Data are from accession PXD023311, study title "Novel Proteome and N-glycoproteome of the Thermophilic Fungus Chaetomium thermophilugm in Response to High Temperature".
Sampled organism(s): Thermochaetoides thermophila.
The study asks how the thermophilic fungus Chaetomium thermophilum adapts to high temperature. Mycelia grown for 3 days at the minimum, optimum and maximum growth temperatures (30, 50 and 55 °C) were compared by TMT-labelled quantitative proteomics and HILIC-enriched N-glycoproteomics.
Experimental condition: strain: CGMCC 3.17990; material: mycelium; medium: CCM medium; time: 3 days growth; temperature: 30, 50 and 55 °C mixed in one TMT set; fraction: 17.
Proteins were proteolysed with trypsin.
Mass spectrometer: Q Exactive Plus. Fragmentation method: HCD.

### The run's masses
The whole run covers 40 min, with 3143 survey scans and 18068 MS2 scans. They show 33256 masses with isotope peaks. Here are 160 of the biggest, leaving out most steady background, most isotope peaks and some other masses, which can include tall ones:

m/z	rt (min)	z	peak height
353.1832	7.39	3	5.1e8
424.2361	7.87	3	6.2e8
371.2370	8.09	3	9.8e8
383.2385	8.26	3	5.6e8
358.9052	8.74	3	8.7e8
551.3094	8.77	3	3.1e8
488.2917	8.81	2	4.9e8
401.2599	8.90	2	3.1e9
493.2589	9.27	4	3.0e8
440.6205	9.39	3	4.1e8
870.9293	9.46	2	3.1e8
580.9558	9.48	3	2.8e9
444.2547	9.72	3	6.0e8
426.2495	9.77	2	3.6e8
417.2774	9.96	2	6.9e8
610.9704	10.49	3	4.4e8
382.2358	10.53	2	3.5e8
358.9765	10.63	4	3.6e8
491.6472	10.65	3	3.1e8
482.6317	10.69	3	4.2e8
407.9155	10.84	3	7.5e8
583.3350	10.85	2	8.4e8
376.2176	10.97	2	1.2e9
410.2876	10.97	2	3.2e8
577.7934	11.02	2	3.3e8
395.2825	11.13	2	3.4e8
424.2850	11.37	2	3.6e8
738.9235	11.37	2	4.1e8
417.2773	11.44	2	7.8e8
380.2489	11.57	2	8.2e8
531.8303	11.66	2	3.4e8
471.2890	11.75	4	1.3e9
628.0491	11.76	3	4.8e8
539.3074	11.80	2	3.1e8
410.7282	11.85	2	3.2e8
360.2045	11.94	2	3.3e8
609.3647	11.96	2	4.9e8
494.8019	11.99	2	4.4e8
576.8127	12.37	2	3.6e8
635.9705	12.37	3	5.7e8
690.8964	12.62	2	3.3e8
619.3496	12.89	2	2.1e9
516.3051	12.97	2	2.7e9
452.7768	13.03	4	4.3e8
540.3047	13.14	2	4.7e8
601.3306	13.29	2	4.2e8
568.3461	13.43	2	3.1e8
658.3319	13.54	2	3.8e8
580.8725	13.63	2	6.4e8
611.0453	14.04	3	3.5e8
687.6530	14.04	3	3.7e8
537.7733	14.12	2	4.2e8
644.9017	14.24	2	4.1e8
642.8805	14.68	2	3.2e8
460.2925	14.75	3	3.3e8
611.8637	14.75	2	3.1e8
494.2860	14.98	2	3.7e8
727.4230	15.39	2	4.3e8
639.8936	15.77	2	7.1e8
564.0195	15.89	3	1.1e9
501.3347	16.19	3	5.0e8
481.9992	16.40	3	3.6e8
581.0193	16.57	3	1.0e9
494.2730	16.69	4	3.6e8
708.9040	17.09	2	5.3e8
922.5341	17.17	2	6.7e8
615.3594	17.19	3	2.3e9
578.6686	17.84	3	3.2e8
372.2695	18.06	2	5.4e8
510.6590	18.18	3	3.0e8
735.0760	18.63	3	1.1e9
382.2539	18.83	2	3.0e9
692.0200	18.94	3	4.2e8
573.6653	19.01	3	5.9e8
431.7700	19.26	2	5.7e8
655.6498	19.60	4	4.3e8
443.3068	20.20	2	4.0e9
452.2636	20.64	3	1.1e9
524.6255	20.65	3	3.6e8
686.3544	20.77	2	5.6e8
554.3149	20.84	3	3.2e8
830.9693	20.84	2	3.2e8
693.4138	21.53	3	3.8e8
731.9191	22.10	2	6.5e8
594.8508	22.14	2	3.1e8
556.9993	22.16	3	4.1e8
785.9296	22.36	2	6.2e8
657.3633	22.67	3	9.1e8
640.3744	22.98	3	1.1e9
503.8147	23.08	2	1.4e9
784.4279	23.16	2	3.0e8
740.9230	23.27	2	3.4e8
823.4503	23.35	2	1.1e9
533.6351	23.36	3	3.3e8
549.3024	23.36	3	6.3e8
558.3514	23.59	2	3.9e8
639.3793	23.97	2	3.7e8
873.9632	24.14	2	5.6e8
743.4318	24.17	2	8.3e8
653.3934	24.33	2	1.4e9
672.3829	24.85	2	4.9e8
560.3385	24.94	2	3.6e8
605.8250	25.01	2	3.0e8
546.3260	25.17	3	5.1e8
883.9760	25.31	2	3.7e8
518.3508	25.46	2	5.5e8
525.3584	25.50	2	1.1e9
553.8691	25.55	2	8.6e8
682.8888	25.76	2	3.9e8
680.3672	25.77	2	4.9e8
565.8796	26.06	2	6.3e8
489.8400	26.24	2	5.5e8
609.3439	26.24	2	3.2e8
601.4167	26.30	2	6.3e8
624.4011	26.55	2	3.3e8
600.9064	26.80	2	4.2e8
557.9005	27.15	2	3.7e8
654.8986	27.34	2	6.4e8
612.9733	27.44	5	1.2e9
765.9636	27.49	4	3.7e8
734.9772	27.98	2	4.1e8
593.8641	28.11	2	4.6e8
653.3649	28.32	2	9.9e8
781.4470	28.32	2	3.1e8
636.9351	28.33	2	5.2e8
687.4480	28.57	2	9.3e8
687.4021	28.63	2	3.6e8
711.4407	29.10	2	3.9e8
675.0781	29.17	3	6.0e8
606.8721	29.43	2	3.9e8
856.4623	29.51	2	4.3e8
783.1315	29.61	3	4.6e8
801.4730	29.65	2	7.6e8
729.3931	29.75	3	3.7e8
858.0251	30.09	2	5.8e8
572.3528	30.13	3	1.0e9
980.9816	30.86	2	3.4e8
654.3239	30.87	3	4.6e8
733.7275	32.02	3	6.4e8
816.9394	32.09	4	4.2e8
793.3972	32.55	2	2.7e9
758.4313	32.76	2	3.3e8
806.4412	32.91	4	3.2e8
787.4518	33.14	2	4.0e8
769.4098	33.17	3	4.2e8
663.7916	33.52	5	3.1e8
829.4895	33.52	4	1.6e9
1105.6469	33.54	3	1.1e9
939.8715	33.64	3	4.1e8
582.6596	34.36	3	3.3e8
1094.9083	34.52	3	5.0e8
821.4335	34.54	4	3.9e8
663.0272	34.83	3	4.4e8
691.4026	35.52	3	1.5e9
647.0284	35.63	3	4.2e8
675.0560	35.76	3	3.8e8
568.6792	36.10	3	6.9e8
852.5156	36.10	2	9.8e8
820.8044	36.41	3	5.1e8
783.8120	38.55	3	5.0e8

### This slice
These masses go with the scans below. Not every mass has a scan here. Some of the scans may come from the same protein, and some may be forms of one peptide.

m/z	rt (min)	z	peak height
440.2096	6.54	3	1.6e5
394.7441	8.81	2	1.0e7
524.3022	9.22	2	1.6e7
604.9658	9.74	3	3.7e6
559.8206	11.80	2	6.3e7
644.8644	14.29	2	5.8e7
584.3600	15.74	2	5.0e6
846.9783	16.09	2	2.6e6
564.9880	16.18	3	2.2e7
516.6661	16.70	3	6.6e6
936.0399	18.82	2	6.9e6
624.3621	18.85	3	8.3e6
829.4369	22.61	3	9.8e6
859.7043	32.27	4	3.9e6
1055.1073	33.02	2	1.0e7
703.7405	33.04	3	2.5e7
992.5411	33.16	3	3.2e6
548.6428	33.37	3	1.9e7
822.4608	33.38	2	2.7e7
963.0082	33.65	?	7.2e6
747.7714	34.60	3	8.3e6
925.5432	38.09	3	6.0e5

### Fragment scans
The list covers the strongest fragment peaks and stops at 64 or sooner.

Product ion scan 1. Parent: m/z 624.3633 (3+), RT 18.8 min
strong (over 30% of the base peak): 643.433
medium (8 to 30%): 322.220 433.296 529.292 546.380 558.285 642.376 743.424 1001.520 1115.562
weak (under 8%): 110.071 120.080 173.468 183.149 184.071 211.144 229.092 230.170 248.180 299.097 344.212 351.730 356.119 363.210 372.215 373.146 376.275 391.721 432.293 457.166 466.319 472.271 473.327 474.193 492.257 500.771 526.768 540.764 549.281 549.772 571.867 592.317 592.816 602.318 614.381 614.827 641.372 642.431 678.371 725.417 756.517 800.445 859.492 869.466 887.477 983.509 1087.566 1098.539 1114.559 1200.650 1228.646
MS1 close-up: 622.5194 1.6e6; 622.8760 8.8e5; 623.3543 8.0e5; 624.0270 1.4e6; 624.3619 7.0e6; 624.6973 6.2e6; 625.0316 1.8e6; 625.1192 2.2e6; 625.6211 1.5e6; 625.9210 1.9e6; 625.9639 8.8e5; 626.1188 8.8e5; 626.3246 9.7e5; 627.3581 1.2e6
Peaks accounted for: 376.275 = y1, 433.296 = y2, 546.380 = y3, 643.433 = y4, 322.220 = y4++, 756.517 = y5, 344.212 = b1, 472.271 = b2, 529.292 = b3, 642.376 = b4, 743.424 = b5, 800.445 = b6, 887.477 = b7, 1001.520 = b8, 1115.562 = b9, 1228.646 = b10, 725.417 = b5-H2O, 869.466 = b7-H2O, 983.509 = b8-H2O, 1098.539 = b9-NH3, 614.381 = a4, 1087.566 = a9, 1200.650 = a10, 183.149 = IP-CO internal, 211.144 = IP internal, 229.092 = NN internal, 373.146 = GSNN internal, 230.170 = tag ion
Top candidate: [TMT6plex]-NQGITGSNNIPLGK[TMT6plex], 99%

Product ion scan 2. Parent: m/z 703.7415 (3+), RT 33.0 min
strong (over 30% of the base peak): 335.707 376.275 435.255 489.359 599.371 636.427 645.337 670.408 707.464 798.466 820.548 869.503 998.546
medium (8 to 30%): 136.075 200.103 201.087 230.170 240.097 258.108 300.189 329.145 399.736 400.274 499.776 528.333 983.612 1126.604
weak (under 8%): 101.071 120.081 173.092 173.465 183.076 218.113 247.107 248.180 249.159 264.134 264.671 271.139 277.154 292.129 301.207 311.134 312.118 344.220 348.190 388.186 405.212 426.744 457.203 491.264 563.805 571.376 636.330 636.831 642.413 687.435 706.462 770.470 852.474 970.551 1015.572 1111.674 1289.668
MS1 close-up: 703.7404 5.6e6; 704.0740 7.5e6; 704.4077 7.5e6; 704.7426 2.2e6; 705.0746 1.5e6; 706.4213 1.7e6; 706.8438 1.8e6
Peaks accounted for: 376.275 = y1, 489.359 = y2, 636.427 = y3, 707.464 = y4, 820.548 = y5, 983.612 = y6, 1111.674 = y7, 301.207 = b1, 400.274 = b2, 528.333 = b3, 599.371 = b4, 670.408 = b5, 798.466 = b6, 869.503 = b7, 998.546 = b8, 1126.604 = b9, 1289.668 = b10, 852.474 = b7-NH3, 571.376 = a4, 642.413 = a5, 770.470 = a6, 970.551 = a8, 173.092 = AE-CO internal, 183.076 = AE-H2O internal, 200.103 = QA internal, 201.087 = AE internal, 240.097 = EQ-H2O internal, 249.159 = YL-CO internal, 258.108 = EQ internal, 264.134 = QY-CO internal, 271.139 = QAA internal, 277.154 = YL internal, 292.129 = QY internal, 311.134 = QAE-H2O internal, 329.145 = QAE internal, 348.190 = YLA internal, 405.212 = QYL internal, 457.203 = QAEQ internal, 101.071 = Imm-Q, 120.081 = Imm-F, 136.075 = Imm-Y, 230.170 = tag ion
Top candidate: [TMT6plex]-AVQAAQAEQYLAFLK[TMT6plex], 99%

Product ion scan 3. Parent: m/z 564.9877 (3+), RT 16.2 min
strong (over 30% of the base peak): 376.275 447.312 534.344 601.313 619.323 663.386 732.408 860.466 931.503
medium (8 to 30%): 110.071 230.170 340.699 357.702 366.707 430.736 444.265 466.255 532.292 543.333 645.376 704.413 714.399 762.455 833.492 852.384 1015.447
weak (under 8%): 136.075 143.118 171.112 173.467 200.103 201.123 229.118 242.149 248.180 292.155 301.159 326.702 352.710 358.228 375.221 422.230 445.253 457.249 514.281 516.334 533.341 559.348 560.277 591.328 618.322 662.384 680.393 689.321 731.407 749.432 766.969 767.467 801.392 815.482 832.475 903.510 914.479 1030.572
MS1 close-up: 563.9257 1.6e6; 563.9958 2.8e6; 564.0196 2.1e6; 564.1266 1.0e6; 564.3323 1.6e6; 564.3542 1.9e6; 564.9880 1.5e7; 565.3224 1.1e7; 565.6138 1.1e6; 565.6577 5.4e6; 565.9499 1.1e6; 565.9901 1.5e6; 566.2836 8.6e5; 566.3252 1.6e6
Peaks accounted for: 376.275 = y1, 447.312 = y2, 534.344 = y3, 663.386 = y4, 762.455 = y5, 833.492 = y6, 358.228 = b1, 532.292 = b3, 619.323 = b4, 732.408 = b5, 860.466 = b6, 931.503 = b7, 1030.572 = b8, 516.334 = y3-H2O, 645.376 = y4-H2O, 815.482 = y6-H2O, 514.281 = b3-H2O, 601.313 = b4-H2O, 714.399 = b5-H2O, 914.479 = b7-NH3, 591.328 = a4, 704.413 = a5, 832.475 = a6, 903.510 = a7, 143.118 = AV-CO internal, 171.112 = AV internal, 200.103 = QA internal, 201.123 = SI internal, 229.118 = VE internal, 242.149 = IQ internal, 230.170 = tag ion
Top candidate: [TMT6plex]-QSSSIQAVESAK[TMT6plex], 99%

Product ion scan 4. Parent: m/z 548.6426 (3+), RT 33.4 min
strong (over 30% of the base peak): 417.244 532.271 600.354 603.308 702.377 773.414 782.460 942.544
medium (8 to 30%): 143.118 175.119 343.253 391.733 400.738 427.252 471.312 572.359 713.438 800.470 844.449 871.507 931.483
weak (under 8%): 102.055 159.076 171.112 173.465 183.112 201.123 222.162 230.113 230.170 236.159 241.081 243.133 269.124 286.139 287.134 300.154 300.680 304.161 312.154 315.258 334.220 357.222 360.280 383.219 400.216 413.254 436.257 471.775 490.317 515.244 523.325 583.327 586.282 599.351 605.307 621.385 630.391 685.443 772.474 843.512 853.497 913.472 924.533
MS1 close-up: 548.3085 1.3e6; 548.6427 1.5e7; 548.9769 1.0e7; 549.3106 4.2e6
Peaks accounted for: 175.119 = y1, 304.161 = y2, 417.244 = y3, 532.271 = y4, 603.308 = y5, 702.377 = y6, 773.414 = y7, 844.449 = y8, 931.483 = y9, 343.253 = b1, 471.312 = b2, 600.354 = b3, 713.438 = b4, 800.470 = b5, 871.507 = b6, 942.544 = b7, 287.134 = y2-NH3, 400.216 = y3-NH3, 515.244 = y4-NH3, 586.282 = y5-NH3, 913.472 = y9-H2O, 583.327 = b3-NH3, 782.460 = b5-H2O, 853.497 = b6-H2O, 924.533 = b7-H2O, 315.258 = a1, 572.359 = a3, 685.443 = a4, 772.474 = a5, 843.512 = a6, 143.118 = AV-CO internal, 159.076 = SA internal, 171.112 = AV internal, 183.112 = LS-H2O internal, 201.123 = LS internal, 230.113 = SAA internal, 243.133 = EL internal, 286.139 = VAD internal, 300.154 = ADL internal, 102.055 = Imm-E, 230.170 = tag ion
Top candidate: [TMT6plex]-LQELSAAVADLER, 99%

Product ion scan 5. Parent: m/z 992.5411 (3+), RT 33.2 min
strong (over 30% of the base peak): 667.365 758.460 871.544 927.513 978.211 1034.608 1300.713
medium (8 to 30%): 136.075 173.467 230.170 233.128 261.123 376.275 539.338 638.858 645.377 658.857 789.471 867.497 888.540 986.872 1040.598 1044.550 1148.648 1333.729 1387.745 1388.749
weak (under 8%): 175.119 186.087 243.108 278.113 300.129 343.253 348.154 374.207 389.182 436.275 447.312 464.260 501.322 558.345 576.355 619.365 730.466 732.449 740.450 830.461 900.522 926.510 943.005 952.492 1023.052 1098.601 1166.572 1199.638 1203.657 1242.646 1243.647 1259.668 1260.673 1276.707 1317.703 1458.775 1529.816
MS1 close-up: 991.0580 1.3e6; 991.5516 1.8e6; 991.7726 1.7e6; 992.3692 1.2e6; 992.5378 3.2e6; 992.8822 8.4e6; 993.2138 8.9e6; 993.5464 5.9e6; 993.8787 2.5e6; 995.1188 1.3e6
Peaks accounted for: 376.275 = y1, 539.338 = y2, 830.461 = y4, 927.513 = y5, 464.260 = y5++, 1040.598 = y6, 1203.657 = y7, 1300.713 = y8, 1387.745 = y9, 1458.775 = y10, 1529.816 = y11, 501.322 = b3, 558.345 = b4, 645.377 = b5, 758.460 = b6, 871.544 = b7, 1034.608 = b8, 1148.648 = b9, 1276.707 = b10, 1333.729 = b11, 740.450 = b6-H2O, 730.466 = a6, 986.872 = parent-NH3+++, 186.087 = QG internal, 233.128 = PY-CO internal, 243.108 = NQ internal, 261.123 = PY internal, 278.113 = YN internal, 300.129 = NQG internal, 348.154 = SPY internal, 374.207 = PYL internal, 389.182 = PYQ internal, 136.075 = Imm-Y, 230.170 = tag ion, 1388.749 = y9 iso1
Top candidate: [TMT6plex]-GTIGSLLYNQGIAASPYLPYQYK[TMT6plex], 99%

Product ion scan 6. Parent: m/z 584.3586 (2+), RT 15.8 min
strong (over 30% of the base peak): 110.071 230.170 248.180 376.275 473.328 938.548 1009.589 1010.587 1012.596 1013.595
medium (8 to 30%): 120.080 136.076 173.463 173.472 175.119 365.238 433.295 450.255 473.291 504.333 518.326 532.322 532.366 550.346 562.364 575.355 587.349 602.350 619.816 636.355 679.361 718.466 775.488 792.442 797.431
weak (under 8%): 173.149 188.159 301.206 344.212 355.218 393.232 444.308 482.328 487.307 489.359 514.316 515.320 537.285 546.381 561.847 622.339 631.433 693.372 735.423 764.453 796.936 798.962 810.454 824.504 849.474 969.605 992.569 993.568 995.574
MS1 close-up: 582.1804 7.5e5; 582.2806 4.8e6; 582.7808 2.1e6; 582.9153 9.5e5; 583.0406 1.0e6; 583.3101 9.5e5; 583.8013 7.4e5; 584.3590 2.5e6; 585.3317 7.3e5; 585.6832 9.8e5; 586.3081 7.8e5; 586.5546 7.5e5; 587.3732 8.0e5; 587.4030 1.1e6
Peaks accounted for: 376.275 = y1, 433.295 = y2, 546.381 = y3, 718.466 = y5, 775.488 = y6, 393.232 = b1, 450.255 = b2, 622.339 = b4, 735.423 = b5, 792.442 = b6, 365.238 = a1, 764.453 = a6, 575.355 = parent-H2O++, 136.076 = Imm-Y, 230.170 = tag ion
Top candidate: [TMT6plex]-YGATIGK[TMT6plex], 95%

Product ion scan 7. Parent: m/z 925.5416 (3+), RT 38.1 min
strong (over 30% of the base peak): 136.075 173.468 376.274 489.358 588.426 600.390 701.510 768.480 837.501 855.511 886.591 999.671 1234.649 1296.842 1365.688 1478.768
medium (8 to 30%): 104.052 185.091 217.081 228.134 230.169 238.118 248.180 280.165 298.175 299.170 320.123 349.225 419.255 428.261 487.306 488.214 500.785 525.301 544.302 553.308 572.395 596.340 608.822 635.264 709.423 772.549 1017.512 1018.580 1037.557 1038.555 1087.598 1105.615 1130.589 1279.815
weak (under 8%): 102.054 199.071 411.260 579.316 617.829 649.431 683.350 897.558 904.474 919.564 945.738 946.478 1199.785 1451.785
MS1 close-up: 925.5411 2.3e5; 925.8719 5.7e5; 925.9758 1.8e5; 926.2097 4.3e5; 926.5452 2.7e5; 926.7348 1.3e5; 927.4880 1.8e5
Peaks accounted for: 376.274 = y1, 489.358 = y2, 588.426 = y3, 701.510 = y4, 772.549 = y5, 886.591 = y6, 999.671 = y7, 1199.785 = y9, 1296.842 = y10, 487.306 = b3, 600.390 = b4, 768.480 = b6, 855.511 = b7, 1018.580 = b8, 1105.615 = b9, 1234.649 = b10, 1365.688 = b11, 1478.768 = b12, 1279.815 = y10-NH3, 837.501 = b7-H2O, 1087.598 = b9-H2O, 572.395 = a4, 185.091 = PS internal, 199.071 = SE-H2O internal, 217.081 = SE internal, 228.134 = LN internal, 280.165 = LPS-H2O internal, 298.175 = LPS internal, 299.170 = LNA internal, 411.260 = LPSI internal, 525.301 = PSILN internal, 596.340 = PSILNA internal, 635.264 = PASYSE internal, 102.054 = Imm-E, 104.052 = Imm-M, 136.075 = Imm-Y, 230.169 = tag ion
Top candidate: [TMT6plex]-VGTLPASYSEMLPSILNAIVLK[TMT6plex], 99%

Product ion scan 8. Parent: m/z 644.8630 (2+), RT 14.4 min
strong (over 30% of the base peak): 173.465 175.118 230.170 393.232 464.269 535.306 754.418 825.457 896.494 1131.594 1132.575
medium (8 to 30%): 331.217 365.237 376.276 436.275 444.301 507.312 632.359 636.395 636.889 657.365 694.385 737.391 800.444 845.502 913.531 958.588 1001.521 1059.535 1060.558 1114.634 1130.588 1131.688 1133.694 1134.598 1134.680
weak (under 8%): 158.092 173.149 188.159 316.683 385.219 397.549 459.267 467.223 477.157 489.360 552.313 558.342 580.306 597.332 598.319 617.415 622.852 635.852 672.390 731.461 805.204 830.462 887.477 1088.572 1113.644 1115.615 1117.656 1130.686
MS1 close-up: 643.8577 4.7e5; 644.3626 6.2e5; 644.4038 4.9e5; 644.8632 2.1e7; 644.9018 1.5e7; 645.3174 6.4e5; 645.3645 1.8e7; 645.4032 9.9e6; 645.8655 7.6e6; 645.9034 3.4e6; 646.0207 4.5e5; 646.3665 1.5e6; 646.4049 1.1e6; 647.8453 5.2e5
Peaks accounted for: 175.118 = y1, 459.267 = y4, 657.365 = y6, 754.418 = y7, 825.457 = y8, 896.494 = y9, 393.232 = b1, 464.269 = b2, 535.306 = b3, 632.359 = b4, 830.462 = b6, 887.477 = b7, 1001.521 = b8, 158.092 = y1-NH3, 385.219 = y3-NH3, 737.391 = y7-NH3, 365.237 = a1, 436.275 = a2, 507.312 = a3, 635.852 = parent-H2O++, 467.223 = PPTGN internal, 580.306 = PPTGNL internal, 230.170 = tag ion
Top candidate: [TMT6plex]-YAAPPTGNLR, 99%

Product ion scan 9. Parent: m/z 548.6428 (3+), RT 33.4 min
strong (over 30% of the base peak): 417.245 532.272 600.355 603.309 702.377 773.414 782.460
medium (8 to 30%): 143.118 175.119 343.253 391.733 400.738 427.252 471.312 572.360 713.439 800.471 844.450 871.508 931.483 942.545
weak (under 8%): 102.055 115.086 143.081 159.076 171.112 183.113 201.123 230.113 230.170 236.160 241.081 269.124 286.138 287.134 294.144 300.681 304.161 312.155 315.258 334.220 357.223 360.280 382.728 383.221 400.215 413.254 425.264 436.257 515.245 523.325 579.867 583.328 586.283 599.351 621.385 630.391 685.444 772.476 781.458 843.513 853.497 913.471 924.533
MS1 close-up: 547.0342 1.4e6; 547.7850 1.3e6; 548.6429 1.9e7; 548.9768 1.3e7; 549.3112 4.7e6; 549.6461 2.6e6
The same precursor as scan 4 and at about the same time. Recurring here: that scan's y2, y3, y4, y5, y6, y7, y8 and y9.
Peaks accounted for: 175.119 = y1, 304.161 = y2, 417.245 = y3, 532.272 = y4, 603.309 = y5, 702.377 = y6, 773.414 = y7, 844.450 = y8, 931.483 = y9, 343.253 = b1, 471.312 = b2, 600.355 = b3, 713.439 = b4, 800.471 = b5, 871.508 = b6, 942.545 = b7, 287.134 = y2-NH3, 400.215 = y3-NH3, 515.245 = y4-NH3, 586.283 = y5-NH3, 913.471 = y9-H2O, 583.328 = b3-NH3, 782.460 = b5-H2O, 853.497 = b6-H2O, 924.533 = b7-H2O, 315.258 = a1, 572.360 = a3, 685.444 = a4, 772.476 = a5, 843.513 = a6, 115.086 = AA-CO internal, 143.081 = AA internal, 143.118 = AV-CO internal, 159.076 = SA internal, 171.112 = AV internal, 183.113 = LS-H2O internal, 201.123 = LS internal, 230.113 = SAA internal, 286.138 = VAD internal, 102.055 = Imm-E, 230.170 = tag ion
Top candidate: [TMT6plex]-LQELSAAVADLER, 99%

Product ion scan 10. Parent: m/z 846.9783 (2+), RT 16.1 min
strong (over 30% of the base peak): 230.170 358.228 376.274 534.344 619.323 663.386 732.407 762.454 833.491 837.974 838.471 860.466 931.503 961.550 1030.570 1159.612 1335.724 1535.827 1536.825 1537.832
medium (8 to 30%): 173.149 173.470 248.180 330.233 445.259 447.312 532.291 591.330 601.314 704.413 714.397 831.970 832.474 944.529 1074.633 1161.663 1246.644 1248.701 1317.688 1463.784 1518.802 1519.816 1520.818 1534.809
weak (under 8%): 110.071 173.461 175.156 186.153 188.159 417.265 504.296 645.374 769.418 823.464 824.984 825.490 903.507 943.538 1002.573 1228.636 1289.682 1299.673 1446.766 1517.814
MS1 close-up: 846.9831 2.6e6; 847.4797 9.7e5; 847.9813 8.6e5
Same neutral mass as scan 3, in a different charge state and at about the same time. Shared peaks include scan 3's b7, b8, y1, y2, y3, y4, y5 and y6.
Peaks accounted for: 376.274 = y1, 447.312 = y2, 534.344 = y3, 663.386 = y4, 762.454 = y5, 833.491 = y6, 961.550 = y7, 1074.633 = y8, 1161.663 = y9, 1248.701 = y10, 1335.724 = y11, 358.228 = b1, 445.259 = b2, 532.291 = b3, 619.323 = b4, 732.407 = b5, 860.466 = b6, 931.503 = b7, 1030.570 = b8, 1159.612 = b9, 1246.644 = b10, 1317.688 = b11, 645.374 = y4-H2O, 943.538 = y7-H2O, 944.529 = y7-NH3, 601.314 = b4-H2O, 714.397 = b5-H2O, 1228.636 = b10-H2O, 1299.673 = b11-H2O, 330.233 = a1, 417.265 = a2, 504.296 = a3, 591.330 = a4, 704.413 = a5, 832.474 = a6, 903.507 = a7, 1002.573 = a8, 1289.682 = a11, 837.974 = parent-H2O++, 838.471 = parent-NH3++, 230.170 = tag ion
Top candidate: [TMT6plex]-QSSSIQAVESAK[TMT6plex], 99%

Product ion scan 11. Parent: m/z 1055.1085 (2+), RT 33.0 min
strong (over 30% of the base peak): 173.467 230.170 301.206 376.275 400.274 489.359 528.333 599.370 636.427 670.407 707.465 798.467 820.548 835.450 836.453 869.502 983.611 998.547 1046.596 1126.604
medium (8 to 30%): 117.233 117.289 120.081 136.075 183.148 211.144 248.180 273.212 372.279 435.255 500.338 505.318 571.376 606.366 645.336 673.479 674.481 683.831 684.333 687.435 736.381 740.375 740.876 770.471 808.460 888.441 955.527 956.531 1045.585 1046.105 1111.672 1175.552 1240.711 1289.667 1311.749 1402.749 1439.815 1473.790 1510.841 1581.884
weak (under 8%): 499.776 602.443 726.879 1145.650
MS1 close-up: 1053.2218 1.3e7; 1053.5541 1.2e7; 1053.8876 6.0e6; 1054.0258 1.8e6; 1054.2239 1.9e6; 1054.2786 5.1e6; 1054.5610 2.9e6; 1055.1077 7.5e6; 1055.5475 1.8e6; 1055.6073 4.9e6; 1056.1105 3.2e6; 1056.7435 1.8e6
Same neutral mass as scan 2, in a different charge state and at about the same time. Recurring here: that scan's b10, y1, y2, y3, y4, y5, y6 and y7.
Peaks accounted for: 376.275 = y1, 489.359 = y2, 636.427 = y3, 707.465 = y4, 820.548 = y5, 983.611 = y6, 1111.672 = y7, 1240.711 = y8, 1311.749 = y9, 1439.815 = y10, 1510.841 = y11, 1581.884 = y12, 301.206 = b1, 400.274 = b2, 528.333 = b3, 599.370 = b4, 670.407 = b5, 798.467 = b6, 869.502 = b7, 998.547 = b8, 1126.604 = b9, 1289.667 = b10, 1402.749 = b11, 1473.790 = b12, 273.212 = a1, 372.279 = a2, 500.338 = a3, 571.376 = a4, 770.471 = a6, 1046.105 = parent-H2O++, 1046.596 = parent-NH3++, 120.081 = Imm-F, 136.075 = Imm-Y, 230.170 = tag ion
Top candidate: [TMT6plex]-AVQAAQAEQYLAFLK[TMT6plex], 99%

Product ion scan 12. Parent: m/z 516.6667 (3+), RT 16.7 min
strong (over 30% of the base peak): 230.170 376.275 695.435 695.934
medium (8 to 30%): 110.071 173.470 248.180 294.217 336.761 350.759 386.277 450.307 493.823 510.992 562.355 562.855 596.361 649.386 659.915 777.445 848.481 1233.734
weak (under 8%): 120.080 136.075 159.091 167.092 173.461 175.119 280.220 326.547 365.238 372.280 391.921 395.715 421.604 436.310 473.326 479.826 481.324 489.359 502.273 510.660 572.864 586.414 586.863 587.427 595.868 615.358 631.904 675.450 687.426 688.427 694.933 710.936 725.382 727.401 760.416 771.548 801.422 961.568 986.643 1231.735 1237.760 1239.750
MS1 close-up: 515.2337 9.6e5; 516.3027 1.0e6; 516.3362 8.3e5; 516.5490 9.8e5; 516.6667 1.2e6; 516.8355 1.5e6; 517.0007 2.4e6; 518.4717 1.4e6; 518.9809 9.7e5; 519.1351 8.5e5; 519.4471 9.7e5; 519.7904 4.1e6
Peaks accounted for: 376.275 = y1, 562.355 = y2, 649.386 = y3, 777.445 = y4, 848.481 = y5, 961.568 = y6, 587.427 = b1, 294.217 = b1++, 350.759 = b2++, 771.548 = b3, 386.277 = b3++, 450.307 = b4++, 986.643 = b5, 493.823 = b5++, 586.863 = b6++, 760.416 = y4-NH3, 510.660 = parent-H2O+++, 510.992 = parent-NH3+++, 159.091 = Imm-W, 230.170 = tag ion
Top candidate: [TMT6plex]-K[TMT6plex]IAQSWK[TMT6plex], 99%

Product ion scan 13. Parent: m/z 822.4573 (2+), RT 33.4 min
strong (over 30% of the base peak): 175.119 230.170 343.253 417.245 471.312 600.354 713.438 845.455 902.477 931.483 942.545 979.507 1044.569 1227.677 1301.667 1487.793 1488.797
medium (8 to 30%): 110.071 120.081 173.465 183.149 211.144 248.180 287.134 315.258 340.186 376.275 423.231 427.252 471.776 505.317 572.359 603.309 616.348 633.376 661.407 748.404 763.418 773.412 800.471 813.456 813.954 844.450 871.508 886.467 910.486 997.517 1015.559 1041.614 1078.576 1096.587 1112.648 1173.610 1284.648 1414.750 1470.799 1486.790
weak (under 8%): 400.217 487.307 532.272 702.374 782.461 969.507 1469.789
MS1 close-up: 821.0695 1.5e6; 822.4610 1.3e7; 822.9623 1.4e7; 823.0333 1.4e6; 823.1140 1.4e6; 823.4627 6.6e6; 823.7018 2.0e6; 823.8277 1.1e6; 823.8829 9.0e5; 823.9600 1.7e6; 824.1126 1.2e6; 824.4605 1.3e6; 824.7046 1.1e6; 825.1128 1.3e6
The same neutral mass as scan 4, at another charge and at about the same time. The peaks in common include scan 4's y1, y3, y4, y5, y6, y7, y8 and y9.
Peaks accounted for: 175.119 = y1, 417.245 = y3, 532.272 = y4, 603.309 = y5, 702.374 = y6, 773.412 = y7, 844.450 = y8, 931.483 = y9, 1044.569 = y10, 1173.610 = y11, 1301.667 = y12, 343.253 = b1, 471.312 = b2, 600.354 = b3, 713.438 = b4, 800.471 = b5, 871.508 = b6, 942.545 = b7, 1041.614 = b8, 1112.648 = b9, 1227.677 = b10, 287.134 = y2-NH3, 400.217 = y3-NH3, 1284.648 = y12-NH3, 782.461 = b5-H2O, 315.258 = a1, 572.359 = a3, 813.456 = parent-H2O++, 813.954 = parent-NH3++, 230.170 = tag ion
Top candidate: [TMT6plex]-LQELSAAVADLER, 99%

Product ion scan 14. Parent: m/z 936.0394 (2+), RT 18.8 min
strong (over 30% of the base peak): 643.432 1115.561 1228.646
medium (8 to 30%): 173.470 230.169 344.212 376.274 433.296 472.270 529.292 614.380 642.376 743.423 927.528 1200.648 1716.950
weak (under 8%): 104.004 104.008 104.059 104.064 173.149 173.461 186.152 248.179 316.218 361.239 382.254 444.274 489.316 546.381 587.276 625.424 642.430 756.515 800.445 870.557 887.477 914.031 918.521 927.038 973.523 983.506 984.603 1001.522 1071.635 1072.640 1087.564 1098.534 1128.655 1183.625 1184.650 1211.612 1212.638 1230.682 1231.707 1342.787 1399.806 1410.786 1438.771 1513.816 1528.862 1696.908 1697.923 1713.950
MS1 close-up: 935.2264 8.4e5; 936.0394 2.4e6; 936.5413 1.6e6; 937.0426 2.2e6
The same neutral mass as scan 1, in a different charge state and at about the same time. Shared peaks include that scan's b8, b9, b10, y1, y2, y3, y4 and y5.
Peaks accounted for: 376.274 = y1, 433.296 = y2, 546.381 = y3, 643.432 = y4, 756.515 = y5, 870.557 = y6, 984.603 = y7, 1071.635 = y8, 1128.655 = y9, 1342.787 = y11, 1399.806 = y12, 344.212 = b1, 472.270 = b2, 529.292 = b3, 642.376 = b4, 743.423 = b5, 800.445 = b6, 887.477 = b7, 1001.522 = b8, 1115.561 = b9, 1228.646 = b10, 1438.771 = b12, 625.424 = y4-H2O, 983.506 = b8-H2O, 1098.534 = b9-NH3, 1211.612 = b10-NH3, 316.218 = a1, 444.274 = a2, 614.380 = a4, 973.523 = a8, 1087.564 = a9, 1200.648 = a10, 1410.786 = a12, 927.038 = parent-H2O++, 927.528 = parent-NH3++, 230.169 = tag ion, 1072.640 = y8 iso1
Top candidate: [TMT6plex]-NQGITGSNNIPLGK[TMT6plex], 99%

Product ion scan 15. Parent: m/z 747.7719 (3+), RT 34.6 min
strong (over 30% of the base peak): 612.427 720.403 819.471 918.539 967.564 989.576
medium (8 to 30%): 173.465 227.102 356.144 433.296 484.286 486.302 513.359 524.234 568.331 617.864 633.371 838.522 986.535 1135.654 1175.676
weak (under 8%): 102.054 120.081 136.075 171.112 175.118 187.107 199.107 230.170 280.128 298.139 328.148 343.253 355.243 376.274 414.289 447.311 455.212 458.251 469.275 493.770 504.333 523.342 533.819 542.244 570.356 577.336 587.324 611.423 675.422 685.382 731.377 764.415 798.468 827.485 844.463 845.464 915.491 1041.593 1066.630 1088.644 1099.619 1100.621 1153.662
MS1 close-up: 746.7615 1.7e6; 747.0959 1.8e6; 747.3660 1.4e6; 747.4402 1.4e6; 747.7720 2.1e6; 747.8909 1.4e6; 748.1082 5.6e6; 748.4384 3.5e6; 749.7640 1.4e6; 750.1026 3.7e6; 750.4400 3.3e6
Peaks accounted for: 175.118 = y1, 486.302 = y4, 633.371 = y5, 720.403 = y6, 819.471 = y7, 918.539 = y8, 989.576 = y9, 1088.644 = y10, 1175.676 = y11, 343.253 = b1, 414.289 = b2, 513.359 = b3, 612.427 = b4, 838.522 = b6, 967.564 = b7, 1066.630 = b8, 1153.662 = b9, 469.275 = y4-NH3, 1135.654 = b9-H2O, 171.112 = AV internal, 187.107 = VS internal, 199.107 = PT internal, 227.102 = PE internal, 356.144 = PEE internal, 455.212 = VPEE internal, 542.244 = PEEVS internal, 102.054 = Imm-E, 120.081 = Imm-F, 230.170 = tag ion
Top candidate: [TMT6plex]-LAVVPEEVSVAVVSFPTIR, 99%

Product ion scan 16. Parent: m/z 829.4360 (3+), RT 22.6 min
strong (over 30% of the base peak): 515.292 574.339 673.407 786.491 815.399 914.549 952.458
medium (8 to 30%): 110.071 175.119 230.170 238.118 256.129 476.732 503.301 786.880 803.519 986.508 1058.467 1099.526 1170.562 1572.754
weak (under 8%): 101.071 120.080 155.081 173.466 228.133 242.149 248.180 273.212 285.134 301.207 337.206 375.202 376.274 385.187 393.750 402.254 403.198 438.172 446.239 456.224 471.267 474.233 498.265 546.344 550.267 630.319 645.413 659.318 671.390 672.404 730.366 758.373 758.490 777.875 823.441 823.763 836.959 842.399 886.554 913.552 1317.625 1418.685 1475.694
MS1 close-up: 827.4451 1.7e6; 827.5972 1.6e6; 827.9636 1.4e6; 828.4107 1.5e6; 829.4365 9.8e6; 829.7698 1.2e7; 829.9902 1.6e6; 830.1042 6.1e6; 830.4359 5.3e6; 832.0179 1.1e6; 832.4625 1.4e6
Peaks accounted for: 175.119 = y1, 515.292 = y5, 630.319 = y6, 758.373 = y7, 815.399 = y8, 952.458 = y9, 476.732 = y9++, 1099.526 = y10, 550.267 = y10++, 1170.562 = y11, 1317.625 = y12, 659.318 = y12++, 1418.685 = y13, 1475.694 = y14, 1572.754 = y15, 786.880 = y15++, 301.207 = b1, 402.254 = b2, 503.301 = b3, 574.339 = b4, 673.407 = b5, 786.491 = b6, 914.549 = b7, 986.508 = b17++, 498.265 = y5-NH3, 777.875 = y15-H2O++, 842.399 = y16-NH3++, 273.212 = a1, 546.344 = a4, 645.413 = a5, 886.554 = a7, 823.763 = parent-NH3+++, 155.081 = PG internal, 238.118 = PGT-H2O internal, 242.149 = LQ internal, 256.129 = PGT internal, 285.134 = FH internal, 403.198 = PGTF internal, 438.172 = HGQD internal, 474.233 = PGTFA internal, 101.071 = Imm-Q, 110.071 = Imm-H, 120.080 = Imm-F, 230.170 = tag ion
Top candidate: [TMT6plex]-ATTAVLQPGTFAFHGQDPTAAR, 99%

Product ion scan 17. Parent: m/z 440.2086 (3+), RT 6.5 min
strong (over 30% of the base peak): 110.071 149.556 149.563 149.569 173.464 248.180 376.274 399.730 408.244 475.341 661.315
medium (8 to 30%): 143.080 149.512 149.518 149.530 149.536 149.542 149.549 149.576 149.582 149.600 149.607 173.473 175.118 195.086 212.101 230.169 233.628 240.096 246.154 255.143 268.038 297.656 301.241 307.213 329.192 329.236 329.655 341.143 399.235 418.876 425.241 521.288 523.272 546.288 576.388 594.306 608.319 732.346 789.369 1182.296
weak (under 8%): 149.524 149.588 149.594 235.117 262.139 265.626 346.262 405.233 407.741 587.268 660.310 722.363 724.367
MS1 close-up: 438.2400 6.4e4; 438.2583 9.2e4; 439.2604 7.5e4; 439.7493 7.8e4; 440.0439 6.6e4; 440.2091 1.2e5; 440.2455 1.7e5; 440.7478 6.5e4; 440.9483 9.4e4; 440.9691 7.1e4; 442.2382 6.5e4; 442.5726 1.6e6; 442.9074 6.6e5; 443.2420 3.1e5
Peaks accounted for: 175.118 = y1, 246.154 = y2, 265.626 = y4++, 587.268 = y5, 329.655 = y6++, 329.236 = b1, 546.288 = b3, 661.315 = b4, 732.346 = b5, 789.369 = b6, 329.192 = y3-CH4SO, 233.628 = y4-CH4SO++, 523.272 = y5-CH4SO, 594.306 = y6-CH4SO, 297.656 = y6-CH4SO++, 301.241 = a1, 418.876 = parent-CH4SO+++, 110.071 = Imm-H, 230.169 = tag ion
Top candidate: [TMT6plex]-VC[Carbamidomethyl]GN[Deamidated]AGHM[Oxidation]AR, 99%

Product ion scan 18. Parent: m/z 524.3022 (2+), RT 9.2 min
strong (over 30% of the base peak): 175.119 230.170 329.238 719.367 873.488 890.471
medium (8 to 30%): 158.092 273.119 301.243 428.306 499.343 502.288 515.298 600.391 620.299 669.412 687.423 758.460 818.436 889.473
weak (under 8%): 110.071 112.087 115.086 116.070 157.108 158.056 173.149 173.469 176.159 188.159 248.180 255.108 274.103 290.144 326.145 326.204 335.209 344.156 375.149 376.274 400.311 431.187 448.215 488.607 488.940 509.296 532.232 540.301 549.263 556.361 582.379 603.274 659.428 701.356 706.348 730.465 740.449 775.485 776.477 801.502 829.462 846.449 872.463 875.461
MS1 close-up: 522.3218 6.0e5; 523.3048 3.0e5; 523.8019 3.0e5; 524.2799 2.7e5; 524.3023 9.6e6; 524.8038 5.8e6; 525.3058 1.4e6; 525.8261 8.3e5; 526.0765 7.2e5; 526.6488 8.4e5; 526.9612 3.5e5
Peaks accounted for: 175.119 = y1, 290.144 = y2, 448.215 = y4, 549.263 = y5, 620.299 = y6, 719.367 = y7, 329.238 = b1, 428.306 = b2, 499.343 = b3, 600.391 = b4, 687.423 = b5, 758.460 = b6, 873.488 = b7, 157.108 = y1-H2O, 158.092 = y1-NH3, 273.119 = y2-NH3, 344.156 = y3-NH3, 431.187 = y4-NH3, 532.232 = y5-NH3, 603.274 = y6-NH3, 701.356 = y7-H2O, 582.379 = b4-H2O, 669.412 = b5-H2O, 740.449 = b6-H2O, 301.243 = a1, 400.311 = a2, 659.428 = a5, 730.465 = a6, 515.298 = parent-H2O++, 274.103 = SAD internal, 375.149 = TSAD internal, 112.087 = Imm-R-NH3, 230.170 = tag ion
Top candidate: [TMT6plex]-VVATSADR, 99%

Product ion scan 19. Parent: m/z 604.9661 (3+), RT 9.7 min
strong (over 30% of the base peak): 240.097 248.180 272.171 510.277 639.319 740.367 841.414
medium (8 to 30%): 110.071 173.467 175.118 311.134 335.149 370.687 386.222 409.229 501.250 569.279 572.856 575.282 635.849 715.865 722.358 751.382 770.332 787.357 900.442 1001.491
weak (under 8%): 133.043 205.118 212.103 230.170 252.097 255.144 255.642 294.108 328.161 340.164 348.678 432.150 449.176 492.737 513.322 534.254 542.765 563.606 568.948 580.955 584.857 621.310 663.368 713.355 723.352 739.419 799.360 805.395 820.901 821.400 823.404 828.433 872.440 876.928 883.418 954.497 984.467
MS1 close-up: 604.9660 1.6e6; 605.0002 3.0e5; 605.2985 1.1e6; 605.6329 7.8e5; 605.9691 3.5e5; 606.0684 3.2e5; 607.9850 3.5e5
Peaks accounted for: no assignments
Top candidate: unassigned

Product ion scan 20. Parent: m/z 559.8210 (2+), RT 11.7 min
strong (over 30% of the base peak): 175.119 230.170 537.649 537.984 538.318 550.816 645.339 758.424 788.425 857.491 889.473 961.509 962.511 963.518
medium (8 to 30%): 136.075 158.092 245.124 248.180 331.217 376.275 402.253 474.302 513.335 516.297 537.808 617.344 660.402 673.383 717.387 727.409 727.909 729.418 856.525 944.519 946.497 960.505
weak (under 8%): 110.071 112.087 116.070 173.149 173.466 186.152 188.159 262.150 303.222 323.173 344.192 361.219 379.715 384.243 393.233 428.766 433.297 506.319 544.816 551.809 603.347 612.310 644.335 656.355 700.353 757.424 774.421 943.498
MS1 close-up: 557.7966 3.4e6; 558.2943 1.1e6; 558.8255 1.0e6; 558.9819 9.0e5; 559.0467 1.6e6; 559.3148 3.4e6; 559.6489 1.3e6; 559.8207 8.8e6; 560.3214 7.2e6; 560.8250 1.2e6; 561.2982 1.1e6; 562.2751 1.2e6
Peaks accounted for: 175.119 = y1, 262.150 = y2, 361.219 = y3, 474.302 = y4, 603.347 = y5, 717.387 = y6, 788.425 = y7, 331.217 = b1, 402.253 = b2, 516.297 = b3, 645.339 = b4, 758.424 = b5, 857.491 = b6, 944.519 = b7, 158.092 = y1-NH3, 245.124 = y2-NH3, 344.192 = y3-NH3, 384.243 = b2-H2O, 303.222 = a1, 617.344 = a4, 550.816 = parent-H2O++, 112.087 = Imm-R-NH3, 230.170 = tag ion
Top candidate: [TMT6plex]-TANELVSR, 99%

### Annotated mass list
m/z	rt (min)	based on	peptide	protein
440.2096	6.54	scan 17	[TMT6plex]-VC[Carbamidomethyl]GN[Deamidated]AGHM[Oxidation]AR	Branchpoint-bridging protein (G0SH06)
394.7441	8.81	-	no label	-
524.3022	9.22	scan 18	[TMT6plex]-VVATSADR	Exportin-T (G0SHK4)
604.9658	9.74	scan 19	no label	-
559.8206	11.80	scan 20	[TMT6plex]-TANELVSR	MICOS complex subunit MIC60 (G0SHY5)
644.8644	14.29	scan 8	[TMT6plex]-YAAPPTGNLR	Carboxylic ester hydrolase (G0S4V4)
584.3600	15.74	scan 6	[TMT6plex]-YGATIGK[TMT6plex]	MICOS complex subunit MIC60 (G0SHY5)
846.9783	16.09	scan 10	[TMT6plex]-QSSSIQAVESAK[TMT6plex]	MICOS complex subunit MIC60 (G0SHY5)
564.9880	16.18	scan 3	[TMT6plex]-QSSSIQAVESAK[TMT6plex]	MICOS complex subunit MIC60 (G0SHY5)
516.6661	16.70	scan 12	[TMT6plex]-K[TMT6plex]IAQSWK[TMT6plex]	Exportin-T (G0SHK4)
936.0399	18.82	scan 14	[TMT6plex]-NQGITGSNNIPLGK[TMT6plex]	Branchpoint-bridging protein (G0SH06)
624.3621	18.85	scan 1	[TMT6plex]-NQGITGSNNIPLGK[TMT6plex]	Branchpoint-bridging protein (G0SH06)
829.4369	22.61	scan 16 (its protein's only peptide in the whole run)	[TMT6plex]-ATTAVLQPGTFAFHGQDPTAAR	Late endosomal/lysosomal adaptor and MAPK and MTOR activator-like protein (G0SEM8) (rests on one peptide)
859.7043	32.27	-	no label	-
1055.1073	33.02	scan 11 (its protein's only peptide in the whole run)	[TMT6plex]-AVQAAQAEQYLAFLK[TMT6plex]	Uncharacterized protein (G0S8W0) (rests on one peptide)
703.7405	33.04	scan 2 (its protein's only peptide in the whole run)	[TMT6plex]-AVQAAQAEQYLAFLK[TMT6plex]	Uncharacterized protein (G0S8W0) (rests on one peptide)
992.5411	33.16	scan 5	[TMT6plex]-GTIGSLLYNQGIAASPYLPYQYK[TMT6plex]	Carboxylic ester hydrolase (G0S4V4)
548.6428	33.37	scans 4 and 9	[TMT6plex]-LQELSAAVADLER	MICOS complex subunit MIC60 (G0SHY5)
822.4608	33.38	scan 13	[TMT6plex]-LQELSAAVADLER	MICOS complex subunit MIC60 (G0SHY5)
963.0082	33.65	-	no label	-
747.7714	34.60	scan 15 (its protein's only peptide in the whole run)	[TMT6plex]-LAVVPEEVSVAVVSFPTIR	D-lactate dehydrogenase (cytochrome) (G0S1A7) (rests on one peptide)
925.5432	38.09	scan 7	[TMT6plex]-VGTLPASYSEMLPSILNAIVLK[TMT6plex]	Exportin-T (G0SHK4)

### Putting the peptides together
- Scans 1, 14 and 17: 2 peptides of Branchpoint-bridging protein (CTHT_0068240, G0SH06, Chaetomium thermophilum). These scans cover residues 5-18 and 333-342 of its 591 residues.
- Scans 3, 4, 6, 9, 10, 13 and 20: 4 peptides of MICOS complex subunit MIC60 (CTHT_0073820, G0SHY5, Chaetomium thermophilum). These scans cover residues 206-217, 350-356, 393-400 and 480-492 of its 693 residues.
- Scans 5 and 8: 2 peptides of Carboxylic ester hydrolase (CTHT_0031800, G0S4V4, Chaetomium thermophilum). These scans cover residues 96-105 and 269-291 of its 627 residues.
- Scans 7, 12 and 18: 3 peptides of Exportin-T (CTHT_0070330, G0SHK4, Chaetomium thermophilum). These scans cover residues 189-195, 381-402 and 1029-1036 of its 1054 residues.